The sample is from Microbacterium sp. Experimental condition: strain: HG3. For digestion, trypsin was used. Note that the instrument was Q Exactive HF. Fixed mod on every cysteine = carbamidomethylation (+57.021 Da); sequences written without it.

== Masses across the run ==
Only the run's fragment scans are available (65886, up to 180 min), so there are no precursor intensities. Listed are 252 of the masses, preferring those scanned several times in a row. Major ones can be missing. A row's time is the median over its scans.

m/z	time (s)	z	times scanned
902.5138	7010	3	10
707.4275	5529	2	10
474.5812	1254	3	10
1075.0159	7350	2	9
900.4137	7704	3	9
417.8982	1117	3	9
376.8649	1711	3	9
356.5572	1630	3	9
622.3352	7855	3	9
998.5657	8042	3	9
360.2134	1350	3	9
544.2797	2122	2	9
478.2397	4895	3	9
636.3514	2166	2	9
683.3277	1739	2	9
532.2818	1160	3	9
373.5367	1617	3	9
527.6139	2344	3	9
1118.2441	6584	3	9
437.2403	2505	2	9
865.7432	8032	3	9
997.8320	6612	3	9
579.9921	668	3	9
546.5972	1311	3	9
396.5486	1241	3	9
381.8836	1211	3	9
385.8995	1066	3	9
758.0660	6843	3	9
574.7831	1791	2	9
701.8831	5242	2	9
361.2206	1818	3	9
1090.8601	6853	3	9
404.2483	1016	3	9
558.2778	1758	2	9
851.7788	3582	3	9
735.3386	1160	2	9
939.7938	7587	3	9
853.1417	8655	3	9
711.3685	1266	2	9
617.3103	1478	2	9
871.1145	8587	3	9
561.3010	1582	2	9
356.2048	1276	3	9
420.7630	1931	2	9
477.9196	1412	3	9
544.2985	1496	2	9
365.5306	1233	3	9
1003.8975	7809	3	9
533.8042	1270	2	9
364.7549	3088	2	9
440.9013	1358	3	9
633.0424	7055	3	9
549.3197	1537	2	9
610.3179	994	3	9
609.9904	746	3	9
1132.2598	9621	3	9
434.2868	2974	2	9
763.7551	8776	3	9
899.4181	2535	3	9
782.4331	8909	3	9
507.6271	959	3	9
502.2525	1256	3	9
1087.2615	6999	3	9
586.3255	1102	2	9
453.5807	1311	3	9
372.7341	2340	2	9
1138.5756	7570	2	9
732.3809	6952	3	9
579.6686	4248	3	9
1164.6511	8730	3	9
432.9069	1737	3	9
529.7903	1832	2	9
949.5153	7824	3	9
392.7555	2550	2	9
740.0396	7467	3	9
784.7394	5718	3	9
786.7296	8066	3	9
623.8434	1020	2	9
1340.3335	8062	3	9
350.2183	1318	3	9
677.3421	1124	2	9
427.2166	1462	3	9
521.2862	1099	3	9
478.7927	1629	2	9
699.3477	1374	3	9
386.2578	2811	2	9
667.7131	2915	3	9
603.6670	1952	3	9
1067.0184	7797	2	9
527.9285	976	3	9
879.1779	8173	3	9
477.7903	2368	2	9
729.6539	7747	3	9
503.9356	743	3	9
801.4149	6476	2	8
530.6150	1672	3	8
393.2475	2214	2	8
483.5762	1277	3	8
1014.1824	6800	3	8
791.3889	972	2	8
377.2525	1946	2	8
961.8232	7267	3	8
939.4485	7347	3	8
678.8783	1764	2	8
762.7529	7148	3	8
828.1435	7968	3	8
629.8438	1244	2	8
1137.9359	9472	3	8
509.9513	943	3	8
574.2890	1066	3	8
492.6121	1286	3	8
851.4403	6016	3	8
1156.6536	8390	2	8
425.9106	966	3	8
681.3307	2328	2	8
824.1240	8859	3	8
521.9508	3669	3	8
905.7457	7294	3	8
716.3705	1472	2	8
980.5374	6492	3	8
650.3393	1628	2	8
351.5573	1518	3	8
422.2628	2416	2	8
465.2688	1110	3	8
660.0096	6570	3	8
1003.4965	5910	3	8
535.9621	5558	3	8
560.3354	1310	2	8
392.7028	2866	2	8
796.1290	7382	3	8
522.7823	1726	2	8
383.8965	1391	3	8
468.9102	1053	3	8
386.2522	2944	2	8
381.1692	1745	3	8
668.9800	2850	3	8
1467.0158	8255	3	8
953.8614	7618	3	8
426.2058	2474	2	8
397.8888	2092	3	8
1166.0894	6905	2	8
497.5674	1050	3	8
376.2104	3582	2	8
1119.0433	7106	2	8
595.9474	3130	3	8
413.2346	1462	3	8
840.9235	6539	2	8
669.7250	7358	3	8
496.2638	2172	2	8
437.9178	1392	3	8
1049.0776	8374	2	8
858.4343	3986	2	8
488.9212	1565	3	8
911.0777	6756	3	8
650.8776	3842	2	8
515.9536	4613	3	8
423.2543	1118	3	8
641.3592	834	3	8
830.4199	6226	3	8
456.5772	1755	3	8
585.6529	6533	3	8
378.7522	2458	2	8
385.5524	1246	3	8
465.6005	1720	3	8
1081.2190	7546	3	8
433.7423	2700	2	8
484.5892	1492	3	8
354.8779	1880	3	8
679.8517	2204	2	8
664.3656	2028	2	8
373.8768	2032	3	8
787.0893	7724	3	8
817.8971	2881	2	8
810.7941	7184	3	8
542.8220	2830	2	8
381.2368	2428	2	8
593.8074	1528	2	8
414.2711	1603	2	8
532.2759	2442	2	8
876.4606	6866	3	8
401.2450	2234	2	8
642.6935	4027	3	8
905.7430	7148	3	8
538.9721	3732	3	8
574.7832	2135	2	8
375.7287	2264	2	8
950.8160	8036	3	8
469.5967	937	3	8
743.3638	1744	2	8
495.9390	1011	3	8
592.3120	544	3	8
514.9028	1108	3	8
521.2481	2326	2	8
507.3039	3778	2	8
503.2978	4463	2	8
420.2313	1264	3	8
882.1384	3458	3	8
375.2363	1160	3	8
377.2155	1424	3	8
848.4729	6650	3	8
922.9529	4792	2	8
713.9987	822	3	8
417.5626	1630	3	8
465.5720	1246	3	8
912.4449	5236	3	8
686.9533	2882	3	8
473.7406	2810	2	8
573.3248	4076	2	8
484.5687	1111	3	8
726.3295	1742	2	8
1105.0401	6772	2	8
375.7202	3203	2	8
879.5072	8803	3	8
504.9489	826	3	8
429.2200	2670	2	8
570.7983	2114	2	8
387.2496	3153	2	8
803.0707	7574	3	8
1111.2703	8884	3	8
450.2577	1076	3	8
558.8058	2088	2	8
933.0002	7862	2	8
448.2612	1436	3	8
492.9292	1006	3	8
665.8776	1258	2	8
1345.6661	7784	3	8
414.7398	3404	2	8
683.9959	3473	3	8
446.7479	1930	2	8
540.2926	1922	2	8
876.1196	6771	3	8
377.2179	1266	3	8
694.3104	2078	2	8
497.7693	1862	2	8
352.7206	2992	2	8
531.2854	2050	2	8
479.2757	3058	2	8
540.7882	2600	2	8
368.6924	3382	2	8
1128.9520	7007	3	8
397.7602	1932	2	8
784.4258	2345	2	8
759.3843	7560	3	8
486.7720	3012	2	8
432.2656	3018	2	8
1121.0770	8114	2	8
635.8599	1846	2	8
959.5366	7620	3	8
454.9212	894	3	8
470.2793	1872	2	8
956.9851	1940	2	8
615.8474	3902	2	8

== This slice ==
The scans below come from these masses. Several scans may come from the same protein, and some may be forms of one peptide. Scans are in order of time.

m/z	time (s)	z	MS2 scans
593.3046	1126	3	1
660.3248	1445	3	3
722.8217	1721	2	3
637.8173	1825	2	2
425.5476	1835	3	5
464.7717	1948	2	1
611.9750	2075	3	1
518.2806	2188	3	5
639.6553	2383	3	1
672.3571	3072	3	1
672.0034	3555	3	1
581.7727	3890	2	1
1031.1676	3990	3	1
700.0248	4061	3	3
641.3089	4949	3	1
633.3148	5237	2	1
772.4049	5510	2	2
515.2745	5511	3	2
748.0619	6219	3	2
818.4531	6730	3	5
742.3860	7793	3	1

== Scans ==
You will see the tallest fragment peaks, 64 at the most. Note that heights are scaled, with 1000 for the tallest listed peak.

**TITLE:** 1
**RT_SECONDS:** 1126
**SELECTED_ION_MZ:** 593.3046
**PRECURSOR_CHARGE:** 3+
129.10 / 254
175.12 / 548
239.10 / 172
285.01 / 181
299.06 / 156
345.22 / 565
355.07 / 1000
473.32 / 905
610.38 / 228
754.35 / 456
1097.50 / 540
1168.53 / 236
Rank 1: RAFYSELDDAHKVAR, probability 0.90
Identified fragments:
y1 175.12
y3 345.22
y4 473.32
y5 610.38
b6 754.35
b9 1097.50
b10 1168.53

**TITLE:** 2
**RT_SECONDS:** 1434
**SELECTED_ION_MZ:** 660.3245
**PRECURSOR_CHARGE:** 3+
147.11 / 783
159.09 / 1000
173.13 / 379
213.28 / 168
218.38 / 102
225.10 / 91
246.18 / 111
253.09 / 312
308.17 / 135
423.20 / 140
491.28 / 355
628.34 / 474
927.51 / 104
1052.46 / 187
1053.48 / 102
Rank 1: LGHDKADADEWLHSSAVK, probability 0.90
Identified fragments:
y1 147.11
y2 246.18
y5 491.28
y6 628.34
y8 927.51
b3 308.17
b4 423.20
b10 1052.46
internal HS 225.10
internal HD 253.09
immonium W 159.09

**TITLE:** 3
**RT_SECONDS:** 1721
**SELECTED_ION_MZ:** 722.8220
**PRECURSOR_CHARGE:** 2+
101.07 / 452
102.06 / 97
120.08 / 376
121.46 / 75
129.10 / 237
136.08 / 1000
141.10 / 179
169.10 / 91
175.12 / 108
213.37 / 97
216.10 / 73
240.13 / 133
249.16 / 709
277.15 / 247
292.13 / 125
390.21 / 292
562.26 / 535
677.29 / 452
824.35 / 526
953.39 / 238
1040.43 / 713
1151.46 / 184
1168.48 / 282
Rank 1: LYQSEFN[Deamidated]GDQSR, probability 0.99
Identified fragments:
y1 175.12
y3 390.21
y5 562.26
y6 677.29
y7 824.35
y8 953.39
y9 1040.43
y10 1168.48
b2 277.15
y10-NH3 1151.46
a2 249.16
internal QS 216.10
internal YQ 292.13
immonium Q 101.07
immonium E 102.06
immonium F 120.08
immonium Y 136.08

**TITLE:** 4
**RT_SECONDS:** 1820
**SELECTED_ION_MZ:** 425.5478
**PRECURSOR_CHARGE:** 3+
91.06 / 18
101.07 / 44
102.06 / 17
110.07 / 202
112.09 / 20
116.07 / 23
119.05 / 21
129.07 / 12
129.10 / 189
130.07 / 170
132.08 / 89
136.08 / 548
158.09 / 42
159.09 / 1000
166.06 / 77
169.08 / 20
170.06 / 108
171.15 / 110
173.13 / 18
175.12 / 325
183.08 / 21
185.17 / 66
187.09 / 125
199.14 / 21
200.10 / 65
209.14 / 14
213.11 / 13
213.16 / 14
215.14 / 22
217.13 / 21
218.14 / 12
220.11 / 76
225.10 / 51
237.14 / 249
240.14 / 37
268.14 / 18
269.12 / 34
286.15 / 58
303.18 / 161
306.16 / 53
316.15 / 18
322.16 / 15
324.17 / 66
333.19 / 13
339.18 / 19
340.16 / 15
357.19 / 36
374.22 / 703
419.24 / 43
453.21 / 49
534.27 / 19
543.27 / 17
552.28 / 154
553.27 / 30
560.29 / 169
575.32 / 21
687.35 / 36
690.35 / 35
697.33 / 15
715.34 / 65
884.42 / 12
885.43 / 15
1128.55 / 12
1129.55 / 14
Rank 1: VHSIDYWAQR, probability 0.99
Identified fragments:
y1 175.12
y2 303.18
y3 374.22
y4 560.29
b2 237.14
b3 324.17
b5 552.28
b6 715.34
y1-NH3 158.09
y2-NH3 286.15
y3-NH3 357.19
y4-NH3 543.27
b3-H2O 306.16
b4-H2O 419.24
b5-H2O 534.27
b6-H2O 697.33
a2 209.14
internal AQ 200.10
internal HS 225.10
internal SID 316.15
internal HSID 453.21
immonium Q 101.07
immonium H 110.07
immonium R-NH3 112.09
immonium Y 136.08
immonium W 159.09

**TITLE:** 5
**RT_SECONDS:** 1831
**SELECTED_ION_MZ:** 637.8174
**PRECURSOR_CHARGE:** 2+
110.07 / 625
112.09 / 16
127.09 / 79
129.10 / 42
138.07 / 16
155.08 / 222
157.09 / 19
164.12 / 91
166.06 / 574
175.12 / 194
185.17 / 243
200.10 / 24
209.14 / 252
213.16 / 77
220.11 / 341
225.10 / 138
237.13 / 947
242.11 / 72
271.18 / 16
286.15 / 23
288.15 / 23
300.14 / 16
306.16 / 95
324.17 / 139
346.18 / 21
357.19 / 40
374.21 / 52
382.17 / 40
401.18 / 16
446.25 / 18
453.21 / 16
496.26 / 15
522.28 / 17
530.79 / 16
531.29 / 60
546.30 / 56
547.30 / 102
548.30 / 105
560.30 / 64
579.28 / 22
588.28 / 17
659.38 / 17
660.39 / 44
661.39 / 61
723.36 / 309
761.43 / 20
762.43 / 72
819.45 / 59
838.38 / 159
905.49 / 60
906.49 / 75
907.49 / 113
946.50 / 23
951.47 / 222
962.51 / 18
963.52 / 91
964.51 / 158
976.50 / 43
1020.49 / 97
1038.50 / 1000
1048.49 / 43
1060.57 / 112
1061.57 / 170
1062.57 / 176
Same neutral mass as scan 4, in a different charge state and at about the same time. Shared peaks include scan 4's b2, b3, y1, y3 and y4.
Rank 1: VHSIDYWAQR, probability 0.99
Identified fragments:
y1 175.12
y3 374.21
y4 560.30
y5 723.36
y6 838.38
y7 951.47
y8 1038.50
y9++ 588.28
b2 237.13
b3 324.17
y2-NH3 286.15
y3-NH3 357.19
y8-H2O 1020.49
y9-H2O++ 579.28
b3-H2O 306.16
a2 209.14
internal AQ 200.10
internal HS 225.10
immonium H 110.07
immonium R-NH3 112.09

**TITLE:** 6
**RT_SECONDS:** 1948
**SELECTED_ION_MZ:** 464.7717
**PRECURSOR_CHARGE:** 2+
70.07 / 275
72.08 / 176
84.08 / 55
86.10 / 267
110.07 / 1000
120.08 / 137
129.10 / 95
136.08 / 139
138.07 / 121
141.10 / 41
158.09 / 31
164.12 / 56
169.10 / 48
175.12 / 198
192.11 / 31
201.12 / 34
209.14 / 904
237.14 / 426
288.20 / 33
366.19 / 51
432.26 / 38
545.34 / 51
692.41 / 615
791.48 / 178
Rank 1: HVFLSIGR, probability 0.99
Identified fragments:
y1 175.12
y4 432.26
y5 545.34
y6 692.41
y7 791.48
b2 237.14
y1-NH3 158.09
b3-H2O 366.19
a2 209.14
internal LS 201.12
immonium V 72.08
immonium L/I 86.10
immonium H 110.07
immonium F 120.08

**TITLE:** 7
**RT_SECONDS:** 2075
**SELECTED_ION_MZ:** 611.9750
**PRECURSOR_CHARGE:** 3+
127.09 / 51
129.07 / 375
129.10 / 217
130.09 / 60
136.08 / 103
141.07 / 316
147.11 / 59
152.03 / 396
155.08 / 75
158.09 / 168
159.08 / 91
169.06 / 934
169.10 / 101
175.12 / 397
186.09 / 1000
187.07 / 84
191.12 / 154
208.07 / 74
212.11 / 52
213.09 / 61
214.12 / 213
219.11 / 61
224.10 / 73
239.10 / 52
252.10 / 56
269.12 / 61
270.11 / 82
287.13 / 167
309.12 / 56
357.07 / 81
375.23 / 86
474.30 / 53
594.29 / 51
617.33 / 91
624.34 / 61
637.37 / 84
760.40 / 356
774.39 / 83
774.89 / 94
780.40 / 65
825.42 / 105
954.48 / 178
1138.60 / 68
Rank 1: GQTGQDEPVREYVLSR, probability 0.90
Identified fragments:
y1 175.12
y3 375.23
y4 474.30
y5 637.37
y10++ 624.34
y13++ 774.39
b2 186.09
b3 287.13
b2-NH3 169.06
b3-H2O 269.12
b3-NH3 270.11
a2 158.09
internal TG-H2O 141.07
internal TG 159.08
immonium Y 136.08
y13++ 13C 774.89

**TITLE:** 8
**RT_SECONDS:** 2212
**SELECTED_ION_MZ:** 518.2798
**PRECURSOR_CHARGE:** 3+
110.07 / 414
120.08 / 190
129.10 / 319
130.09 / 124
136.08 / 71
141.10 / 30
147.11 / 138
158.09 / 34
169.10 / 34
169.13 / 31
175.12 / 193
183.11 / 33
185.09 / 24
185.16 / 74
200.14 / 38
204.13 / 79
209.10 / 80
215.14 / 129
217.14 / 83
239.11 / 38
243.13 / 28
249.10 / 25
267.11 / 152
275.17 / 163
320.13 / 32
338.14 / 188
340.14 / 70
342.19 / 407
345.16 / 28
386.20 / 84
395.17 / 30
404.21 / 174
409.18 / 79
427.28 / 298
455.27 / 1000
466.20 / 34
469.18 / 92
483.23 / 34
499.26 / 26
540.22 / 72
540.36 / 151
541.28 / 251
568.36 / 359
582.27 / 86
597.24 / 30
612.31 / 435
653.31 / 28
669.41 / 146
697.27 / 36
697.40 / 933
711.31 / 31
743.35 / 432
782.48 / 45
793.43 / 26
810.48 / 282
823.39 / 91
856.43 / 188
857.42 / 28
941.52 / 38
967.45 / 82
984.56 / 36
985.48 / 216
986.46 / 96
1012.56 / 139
Rank 1: RGQLIEIMAHEAGK, probability 0.99
Identified fragments:
y1 147.11
y2 204.13
y3 275.17
y4 404.21
y5 541.28
y6 612.31
y7 743.35
y8 856.43
y9 985.48
b3 342.19
b4 455.27
b5 568.36
b6 697.40
b7 810.48
b8 941.52
b9 1012.56
y1-H2O 129.10
y1-NH3 130.09
y4-H2O 386.20
a4 427.28
a5 540.36
a6 669.41
a7 782.48
a9 984.56
internal AH 209.10
internal IE-CO 215.14
internal HE-CO 239.11
internal IE 243.13
internal HE-H2O 249.10
internal HE 267.11
internal AHE-H2O 320.13
internal AHE 338.14
internal MAH 340.14
internal HEAG 395.17
internal AHEA 409.18
internal MAHE 469.18
immonium H 110.07

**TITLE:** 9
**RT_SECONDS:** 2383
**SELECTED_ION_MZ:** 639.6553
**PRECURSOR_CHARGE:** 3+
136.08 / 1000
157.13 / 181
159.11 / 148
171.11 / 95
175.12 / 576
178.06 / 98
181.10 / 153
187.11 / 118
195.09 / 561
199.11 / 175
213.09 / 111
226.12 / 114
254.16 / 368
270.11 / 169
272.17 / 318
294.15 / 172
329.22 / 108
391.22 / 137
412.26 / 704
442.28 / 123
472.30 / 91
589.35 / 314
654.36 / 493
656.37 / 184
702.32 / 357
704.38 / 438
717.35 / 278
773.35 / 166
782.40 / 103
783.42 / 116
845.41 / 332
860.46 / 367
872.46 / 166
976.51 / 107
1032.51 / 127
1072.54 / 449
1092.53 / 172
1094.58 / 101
Rank 1: RPHYYQPDGVDAIVMR, probability 0.99
Identified fragments:
y1 175.12
y5 589.35
y6 704.38
y8 860.46
y10 1072.54
b2 254.16
b3 391.22
b5 717.35
b6 845.41
b3-H2O++ 187.11
internal PD 213.09
internal QP 226.12
internal PDG 270.11
immonium Y 136.08
Another precursor seems to contribute: GVHLVGPADGELAGGDSGPGR [z=3] - b3 294.15, y8 702.32, y9 773.35, b11 1032.51

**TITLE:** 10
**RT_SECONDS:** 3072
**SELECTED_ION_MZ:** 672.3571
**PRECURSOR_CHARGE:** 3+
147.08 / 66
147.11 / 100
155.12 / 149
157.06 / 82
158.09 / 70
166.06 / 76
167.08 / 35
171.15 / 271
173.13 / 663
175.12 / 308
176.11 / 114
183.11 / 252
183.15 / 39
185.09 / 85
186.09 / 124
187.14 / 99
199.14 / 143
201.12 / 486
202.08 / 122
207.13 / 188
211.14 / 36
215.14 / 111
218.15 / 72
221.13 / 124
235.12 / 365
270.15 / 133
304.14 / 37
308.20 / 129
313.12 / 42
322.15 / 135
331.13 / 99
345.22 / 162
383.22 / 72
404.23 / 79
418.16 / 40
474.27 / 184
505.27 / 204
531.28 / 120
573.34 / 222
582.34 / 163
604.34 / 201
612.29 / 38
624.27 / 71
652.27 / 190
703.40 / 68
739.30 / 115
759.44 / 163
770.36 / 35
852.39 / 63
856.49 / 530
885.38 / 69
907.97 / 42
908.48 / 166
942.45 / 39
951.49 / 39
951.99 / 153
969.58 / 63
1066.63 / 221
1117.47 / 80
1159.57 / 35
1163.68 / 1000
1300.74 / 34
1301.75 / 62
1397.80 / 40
Rank 1: LSSNESPHPPLPSVVEAVR, probability 0.99
Identified fragments:
y1 175.12
y3 345.22
y4 474.27
y5 573.34
y7 759.44
y8 856.49
y9 969.58
y10 1066.63
y11 1163.68
y11++ 582.34
y12 1300.74
y13 1397.80
y17++ 907.97
y18++ 951.49
b2 201.12
b8 852.39
b11 1159.57
y1-NH3 158.09
b2-H2O 183.11
b3-H2O 270.15
a2 173.13
internal SP-H2O 167.08
internal VV-CO 171.15
internal PL-CO 183.15
internal SP 185.09
internal VV 199.14
internal SN 202.08
internal PH-CO 207.13
internal PL 211.14
internal PH 235.12
internal SPH-H2O 304.14
internal PPL 308.20
internal SNE-H2O 313.12
internal SPH 322.15
internal SNE 331.13
internal SSNE 418.16

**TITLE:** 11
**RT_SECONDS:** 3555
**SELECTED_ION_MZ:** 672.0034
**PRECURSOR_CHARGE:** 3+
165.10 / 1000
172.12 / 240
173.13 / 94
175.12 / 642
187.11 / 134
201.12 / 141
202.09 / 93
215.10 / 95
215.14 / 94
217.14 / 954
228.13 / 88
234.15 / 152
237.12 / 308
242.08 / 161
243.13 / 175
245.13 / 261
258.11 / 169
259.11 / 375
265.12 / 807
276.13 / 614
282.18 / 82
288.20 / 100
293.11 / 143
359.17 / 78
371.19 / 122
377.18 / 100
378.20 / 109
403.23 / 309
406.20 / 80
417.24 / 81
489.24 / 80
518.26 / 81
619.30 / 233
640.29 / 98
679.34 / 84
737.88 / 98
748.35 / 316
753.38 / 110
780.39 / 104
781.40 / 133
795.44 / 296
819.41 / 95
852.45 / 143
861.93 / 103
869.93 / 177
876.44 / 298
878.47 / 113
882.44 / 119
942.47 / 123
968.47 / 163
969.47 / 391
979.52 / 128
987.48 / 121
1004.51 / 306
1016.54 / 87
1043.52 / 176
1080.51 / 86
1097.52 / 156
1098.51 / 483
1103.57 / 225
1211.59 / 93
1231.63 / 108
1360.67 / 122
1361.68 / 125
Rank 1: FQTYLEQVQKETDIDR via the M+1 peak, probability 0.90
Identified fragments:
y1 175.12
y3 403.23
y4 518.26
y5 619.30
y6 748.35
y7 876.44
y8 1004.51
y9 1103.57
y10 1231.63
y11 1360.67
b2 276.13
b3 377.18
y8-NH3 987.48
b2-NH3 259.11
b3-H2O 359.17
internal LEQ 371.19
internal TYL 378.20
internal YLE 406.20
y11 13C 1361.68
Another precursor seems to contribute: MLESTTFDELR [z=2] - b2 245.13, y2 288.20, y3 417.24, y5 679.34, y6 780.39, y8 968.47, y9 1097.52

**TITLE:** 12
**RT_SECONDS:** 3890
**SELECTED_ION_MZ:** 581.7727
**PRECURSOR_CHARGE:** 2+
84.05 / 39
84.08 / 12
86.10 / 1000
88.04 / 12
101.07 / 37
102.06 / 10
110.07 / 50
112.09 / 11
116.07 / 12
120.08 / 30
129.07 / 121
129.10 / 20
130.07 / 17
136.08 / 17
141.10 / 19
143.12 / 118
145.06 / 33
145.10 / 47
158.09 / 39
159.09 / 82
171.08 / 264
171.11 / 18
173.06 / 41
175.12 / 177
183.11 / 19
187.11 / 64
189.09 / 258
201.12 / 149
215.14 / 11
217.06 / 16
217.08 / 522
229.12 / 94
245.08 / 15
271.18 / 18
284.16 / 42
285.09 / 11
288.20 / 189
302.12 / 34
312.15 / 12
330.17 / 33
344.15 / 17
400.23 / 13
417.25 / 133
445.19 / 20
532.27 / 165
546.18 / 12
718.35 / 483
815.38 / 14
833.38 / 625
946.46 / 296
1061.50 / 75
Rank 1: TDIDWDELR, probability 0.99
Identified fragments:
y1 175.12
y2 288.20
y3 417.25
y4 532.27
y5 718.35
y6 833.38
y7 946.46
y8 1061.50
b2 217.08
b3 330.17
b4 445.19
y1-NH3 158.09
y2-NH3 271.18
y6-H2O 815.38
b3-H2O 312.15
a2 189.09
internal DI-CO 201.12
internal DI 229.12
internal DE 245.08
internal DW 302.12
internal DID 344.15
internal DWDE 546.18
immonium E-H2O 84.05
immonium L/I 86.10
immonium D 88.04
immonium E 102.06
immonium R-NH3 112.09
immonium W 159.09

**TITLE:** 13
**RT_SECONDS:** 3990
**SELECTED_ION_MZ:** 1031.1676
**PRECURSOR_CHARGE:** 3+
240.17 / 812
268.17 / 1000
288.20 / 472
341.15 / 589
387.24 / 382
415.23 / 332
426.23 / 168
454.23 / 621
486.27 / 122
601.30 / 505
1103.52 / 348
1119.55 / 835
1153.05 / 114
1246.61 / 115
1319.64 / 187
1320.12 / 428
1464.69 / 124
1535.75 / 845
Rank 1: GEPGIFADSGEKRPDAPFTPFQENSELR, probability 0.90
Identified fragments:
y2 288.20
y9 1119.55
y12 1464.69
y13 1535.75
y20++ 1153.05
y23++ 1319.64
b4 341.15
b5 454.23
b6 601.30
y4-H2O 486.27
a5 426.23
internal PGI 268.17
internal PGIF 415.23

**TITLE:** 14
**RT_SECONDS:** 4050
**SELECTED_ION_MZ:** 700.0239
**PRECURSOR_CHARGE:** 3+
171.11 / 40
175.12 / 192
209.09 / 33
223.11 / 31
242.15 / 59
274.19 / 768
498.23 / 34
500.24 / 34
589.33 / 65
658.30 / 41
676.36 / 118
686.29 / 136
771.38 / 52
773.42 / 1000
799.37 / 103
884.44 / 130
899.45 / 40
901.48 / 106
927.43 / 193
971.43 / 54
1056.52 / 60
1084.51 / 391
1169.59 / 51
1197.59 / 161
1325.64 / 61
Rank 1: IGLDPREDGMIQPSSIDVR, probability 0.90
Identified fragments:
y1 175.12
y2 274.19
y5 589.33
y6 676.36
y7 773.42
y8 901.48
b2 171.11
b10 1084.51
b11 1197.59
b12 1325.64
y8-NH3 884.44
a10 1056.52
a11 1169.59
internal IQ 242.15
internal DPRE 498.23
internal PSSID 500.24
internal PREDGM 686.29

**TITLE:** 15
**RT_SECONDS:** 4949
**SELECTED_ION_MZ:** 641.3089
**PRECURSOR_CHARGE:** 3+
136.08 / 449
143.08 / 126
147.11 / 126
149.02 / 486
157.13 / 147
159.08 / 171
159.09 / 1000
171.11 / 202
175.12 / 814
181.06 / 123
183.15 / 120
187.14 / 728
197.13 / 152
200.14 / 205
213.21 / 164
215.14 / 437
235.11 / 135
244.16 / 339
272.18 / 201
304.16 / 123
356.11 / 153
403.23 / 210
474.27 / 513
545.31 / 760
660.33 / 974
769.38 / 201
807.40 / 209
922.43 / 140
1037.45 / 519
Rank 1: QDEAKTLVDDFDAAVER, probability 0.99
Identified fragments:
y1 175.12
y2 304.16
y3 403.23
y4 474.27
y5 545.31
y6 660.33
y7 807.40
y8 922.43
y9 1037.45
b3-NH3 356.11
b7-NH3 769.38
internal AA 143.08
internal AV 171.11
internal TL-CO 187.14
internal TL-H2O 197.13
internal AK 200.14
internal TL 215.14

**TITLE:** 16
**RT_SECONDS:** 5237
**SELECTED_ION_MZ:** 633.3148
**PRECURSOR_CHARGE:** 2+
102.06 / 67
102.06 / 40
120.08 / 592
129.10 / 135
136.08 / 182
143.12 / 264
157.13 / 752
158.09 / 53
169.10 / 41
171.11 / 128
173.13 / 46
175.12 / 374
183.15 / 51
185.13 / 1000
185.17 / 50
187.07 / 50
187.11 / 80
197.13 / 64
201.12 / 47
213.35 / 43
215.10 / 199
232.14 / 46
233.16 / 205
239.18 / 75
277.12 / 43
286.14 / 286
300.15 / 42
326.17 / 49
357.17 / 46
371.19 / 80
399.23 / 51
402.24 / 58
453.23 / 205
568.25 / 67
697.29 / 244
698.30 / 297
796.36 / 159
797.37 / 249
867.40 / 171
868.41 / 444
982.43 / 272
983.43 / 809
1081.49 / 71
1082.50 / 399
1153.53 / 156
Rank 1: LAVDAVEDMFR, probability 0.99
Identified fragments:
y1 175.12
y3 453.23
y4 568.25
y5 697.29
y6 796.36
y7 867.40
y8 982.43
y9 1081.49
b2 185.13
b4 399.23
y1-NH3 158.09
a2 157.13
internal AV-CO 143.12
internal AV 171.11
internal DA 187.07
internal VD-CO 187.11
internal VD 215.10
internal AVD 286.14
internal AVE 300.15
internal AVDA 357.17
immonium E 102.06
immonium F 120.08

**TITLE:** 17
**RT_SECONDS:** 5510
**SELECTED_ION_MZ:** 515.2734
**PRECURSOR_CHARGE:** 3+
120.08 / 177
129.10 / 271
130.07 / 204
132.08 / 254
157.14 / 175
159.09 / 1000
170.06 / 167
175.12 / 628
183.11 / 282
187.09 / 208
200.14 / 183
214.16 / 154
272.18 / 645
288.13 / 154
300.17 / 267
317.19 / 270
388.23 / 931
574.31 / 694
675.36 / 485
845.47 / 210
Rank 1: WILDNGGLTWAAAR, probability 0.99
Identified fragments:
y1 175.12
y3 317.19
y4 388.23
y5 574.31
y6 675.36
y8 845.47
b2 300.17
a2 272.18
internal TW 288.13
immonium W 159.09

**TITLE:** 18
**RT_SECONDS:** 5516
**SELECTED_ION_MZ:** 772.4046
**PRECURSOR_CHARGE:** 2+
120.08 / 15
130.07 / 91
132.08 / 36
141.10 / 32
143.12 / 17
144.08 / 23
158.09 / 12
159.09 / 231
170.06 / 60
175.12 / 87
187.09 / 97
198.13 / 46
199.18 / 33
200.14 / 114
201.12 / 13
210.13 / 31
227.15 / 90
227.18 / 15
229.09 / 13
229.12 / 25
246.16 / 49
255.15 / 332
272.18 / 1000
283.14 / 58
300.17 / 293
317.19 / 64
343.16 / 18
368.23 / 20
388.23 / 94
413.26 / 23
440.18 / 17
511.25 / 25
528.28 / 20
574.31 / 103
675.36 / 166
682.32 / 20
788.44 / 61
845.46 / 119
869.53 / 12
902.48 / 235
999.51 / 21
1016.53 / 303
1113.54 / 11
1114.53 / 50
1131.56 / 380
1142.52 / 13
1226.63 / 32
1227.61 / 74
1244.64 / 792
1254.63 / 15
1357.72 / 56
The same neutral mass as scan 17, at another charge and at about the same time. The peaks in common include scan 17's b2, y1, y3, y4, y5, y6 and y8.
Rank 1: WILDNGGLTWAAAR, probability 0.99
Identified fragments:
y1 175.12
y2 246.16
y3 317.19
y4 388.23
y5 574.31
y6 675.36
y7 788.44
y8 845.46
y9 902.48
y10 1016.53
y11 1131.56
y12 1244.64
y13 1357.72
b2 300.17
b3 413.26
b4 528.28
b11 1227.61
y1-NH3 158.09
y10-NH3 999.51
y11-H2O 1113.54
y11-NH3 1114.53
y12-H2O 1226.63
b6-NH3 682.32
a2 272.18
internal IL-CO 199.18
internal LD-CO 201.12
internal IL 227.18
internal NGG 229.09
internal LD 229.12
internal LDN 343.16
immonium W 159.09

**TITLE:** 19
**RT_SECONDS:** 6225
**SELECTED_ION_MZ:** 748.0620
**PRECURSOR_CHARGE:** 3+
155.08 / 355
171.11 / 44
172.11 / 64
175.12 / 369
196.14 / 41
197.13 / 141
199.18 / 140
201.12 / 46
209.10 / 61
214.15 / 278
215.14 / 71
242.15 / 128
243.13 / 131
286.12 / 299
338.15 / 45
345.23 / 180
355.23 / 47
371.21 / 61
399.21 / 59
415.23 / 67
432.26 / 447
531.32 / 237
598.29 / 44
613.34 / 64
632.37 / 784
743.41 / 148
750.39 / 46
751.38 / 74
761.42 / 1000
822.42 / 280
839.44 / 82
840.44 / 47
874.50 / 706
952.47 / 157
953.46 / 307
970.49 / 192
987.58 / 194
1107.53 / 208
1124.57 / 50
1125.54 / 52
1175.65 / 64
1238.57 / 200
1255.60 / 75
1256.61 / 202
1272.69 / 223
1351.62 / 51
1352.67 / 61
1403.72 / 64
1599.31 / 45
Rank 1: QLLFEHAMPGMLLETVSGIR, probability 0.99
Identified fragments:
y1 175.12
y3 345.23
y4 432.26
y5 531.32
y6 632.37
y7 761.42
y8 874.50
y9 987.58
y11 1175.65
y12 1272.69
y13 1403.72
b2 242.15
b3 355.23
b7 839.44
b8 970.49
b10 1124.57
b11 1255.60
y4-NH3 415.23
y7-H2O 743.41
b5-H2O 613.34
b6-H2O 750.39
b6-NH3 751.38
b7-NH3 822.42
b8-H2O 952.47
b8-NH3 953.46
b10-NH3 1107.53
b11-NH3 1238.57
a2 214.15
internal PG 155.08
internal GI 171.11
internal TV 201.12
internal HA 209.10
internal LE-CO 215.14
internal LE 243.13
internal MPG 286.12
internal EHA 338.15
internal PGML 399.21

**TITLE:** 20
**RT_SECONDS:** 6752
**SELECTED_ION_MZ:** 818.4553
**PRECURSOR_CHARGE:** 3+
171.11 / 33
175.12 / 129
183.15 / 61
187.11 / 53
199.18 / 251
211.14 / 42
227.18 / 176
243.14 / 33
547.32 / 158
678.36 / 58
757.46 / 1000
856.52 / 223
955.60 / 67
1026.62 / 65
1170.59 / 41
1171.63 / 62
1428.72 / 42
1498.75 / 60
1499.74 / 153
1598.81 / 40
Rank 1: LLEVDSLREDWAAVVPLSALTR, probability 0.90
Identified fragments:
y1 175.12
y5 547.32
y7 757.46
y8 856.52
y9 955.60
b2 227.18
b10 1170.59
b13 1498.75
a2 199.18
internal AV 171.11
internal PL-CO 183.15
internal PL 211.14
internal LE 243.14

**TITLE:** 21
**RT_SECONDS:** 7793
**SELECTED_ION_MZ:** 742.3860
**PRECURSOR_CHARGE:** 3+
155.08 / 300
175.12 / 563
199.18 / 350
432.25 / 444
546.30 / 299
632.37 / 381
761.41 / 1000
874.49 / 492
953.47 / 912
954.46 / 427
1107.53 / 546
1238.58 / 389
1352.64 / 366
Against scan 19, the neutral mass is about 17.03 Da lighter. Shared peaks include that scan's y1, y4, y6, y7 and y8. Shifted by that mass: scan 19's b8 to 953.47, b10 to 1107.53, b11 to 1238.58.
Rank 1: [Gln->pyro-Glu]-QLLFEHAMPGMLLETVSGIR, probability 0.90
Identified fragments:
y1 175.12
y4 432.25
y6 632.37
y7 761.41
y8 874.49
b8 953.47
b10 1107.53
b11 1238.58
internal PG 155.08

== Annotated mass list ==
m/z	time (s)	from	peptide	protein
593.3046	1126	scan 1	RAFYSELDDAHKVAR	-
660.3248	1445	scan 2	LGHDKADADEWLHSSAVK	NYN domain-containing protein (A0ACD4B345)
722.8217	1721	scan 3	LYQSEFN[Deamidated]GDQSR	Uncharacterized protein (A0ACD4BBW7)
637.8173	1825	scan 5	VHSIDYWAQR	Uncharacterized protein (A0ACD4BBW7)
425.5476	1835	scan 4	VHSIDYWAQR	Uncharacterized protein (A0ACD4BBW7)
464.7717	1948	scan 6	HVFLSIGR	-
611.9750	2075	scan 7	GQTGQDEPVREYVLSR	-
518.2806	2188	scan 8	RGQLIEIMAHEAGK	-
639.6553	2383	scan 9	RPHYYQPDGVDAIVMR	-
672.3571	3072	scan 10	LSSNESPHPPLPSVVEAVR	-
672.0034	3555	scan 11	FQTYLEQVQKETDIDR via the M+1 peak	leuS
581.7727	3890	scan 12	TDIDWDELR	Cytidine deaminase (A0AAD3ZY65)
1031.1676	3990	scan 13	GEPGIFADSGEKRPDAPFTPFQENSELR	-
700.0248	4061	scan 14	IGLDPREDGMIQPSSIDVR	-
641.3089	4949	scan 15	QDEAKTLVDDFDAAVER	-
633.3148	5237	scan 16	LAVDAVEDMFR	NYN domain-containing protein (A0ACD4B345)
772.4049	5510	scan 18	WILDNGGLTWAAAR	-
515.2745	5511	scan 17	WILDNGGLTWAAAR	-
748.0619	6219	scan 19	QLLFEHAMPGMLLETVSGIR	Cytidine deaminase (A0AAD3ZY65)
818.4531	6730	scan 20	LLEVDSLREDWAAVVPLSALTR	-
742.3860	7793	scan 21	[Gln->pyro-Glu]-QLLFEHAMPGMLLETVSGIR	Cytidine deaminase (A0AAD3ZY65)

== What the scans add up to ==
- Scans 2 and 16: 2 peptides of NYN domain-containing protein (NMQ05_12835, A0ACD4B345, Microbacterium maritypicum). These scans cover residues 118-128 and 266-283 of its 332 residues.
- Scans 3, 4 and 5: 2 peptides of Uncharacterized protein (NMQ05_09175, A0ACD4BBW7, Microbacterium maritypicum). These scans cover residues 102-123 of its 303 residues.
- Scans 12, 19 and 21: 2 peptides of Cytidine deaminase (F6W70_15160, A0AAD3ZY65, Microbacterium maritypicum). These scans cover residues 4-12 and 96-115 of its 134 residues.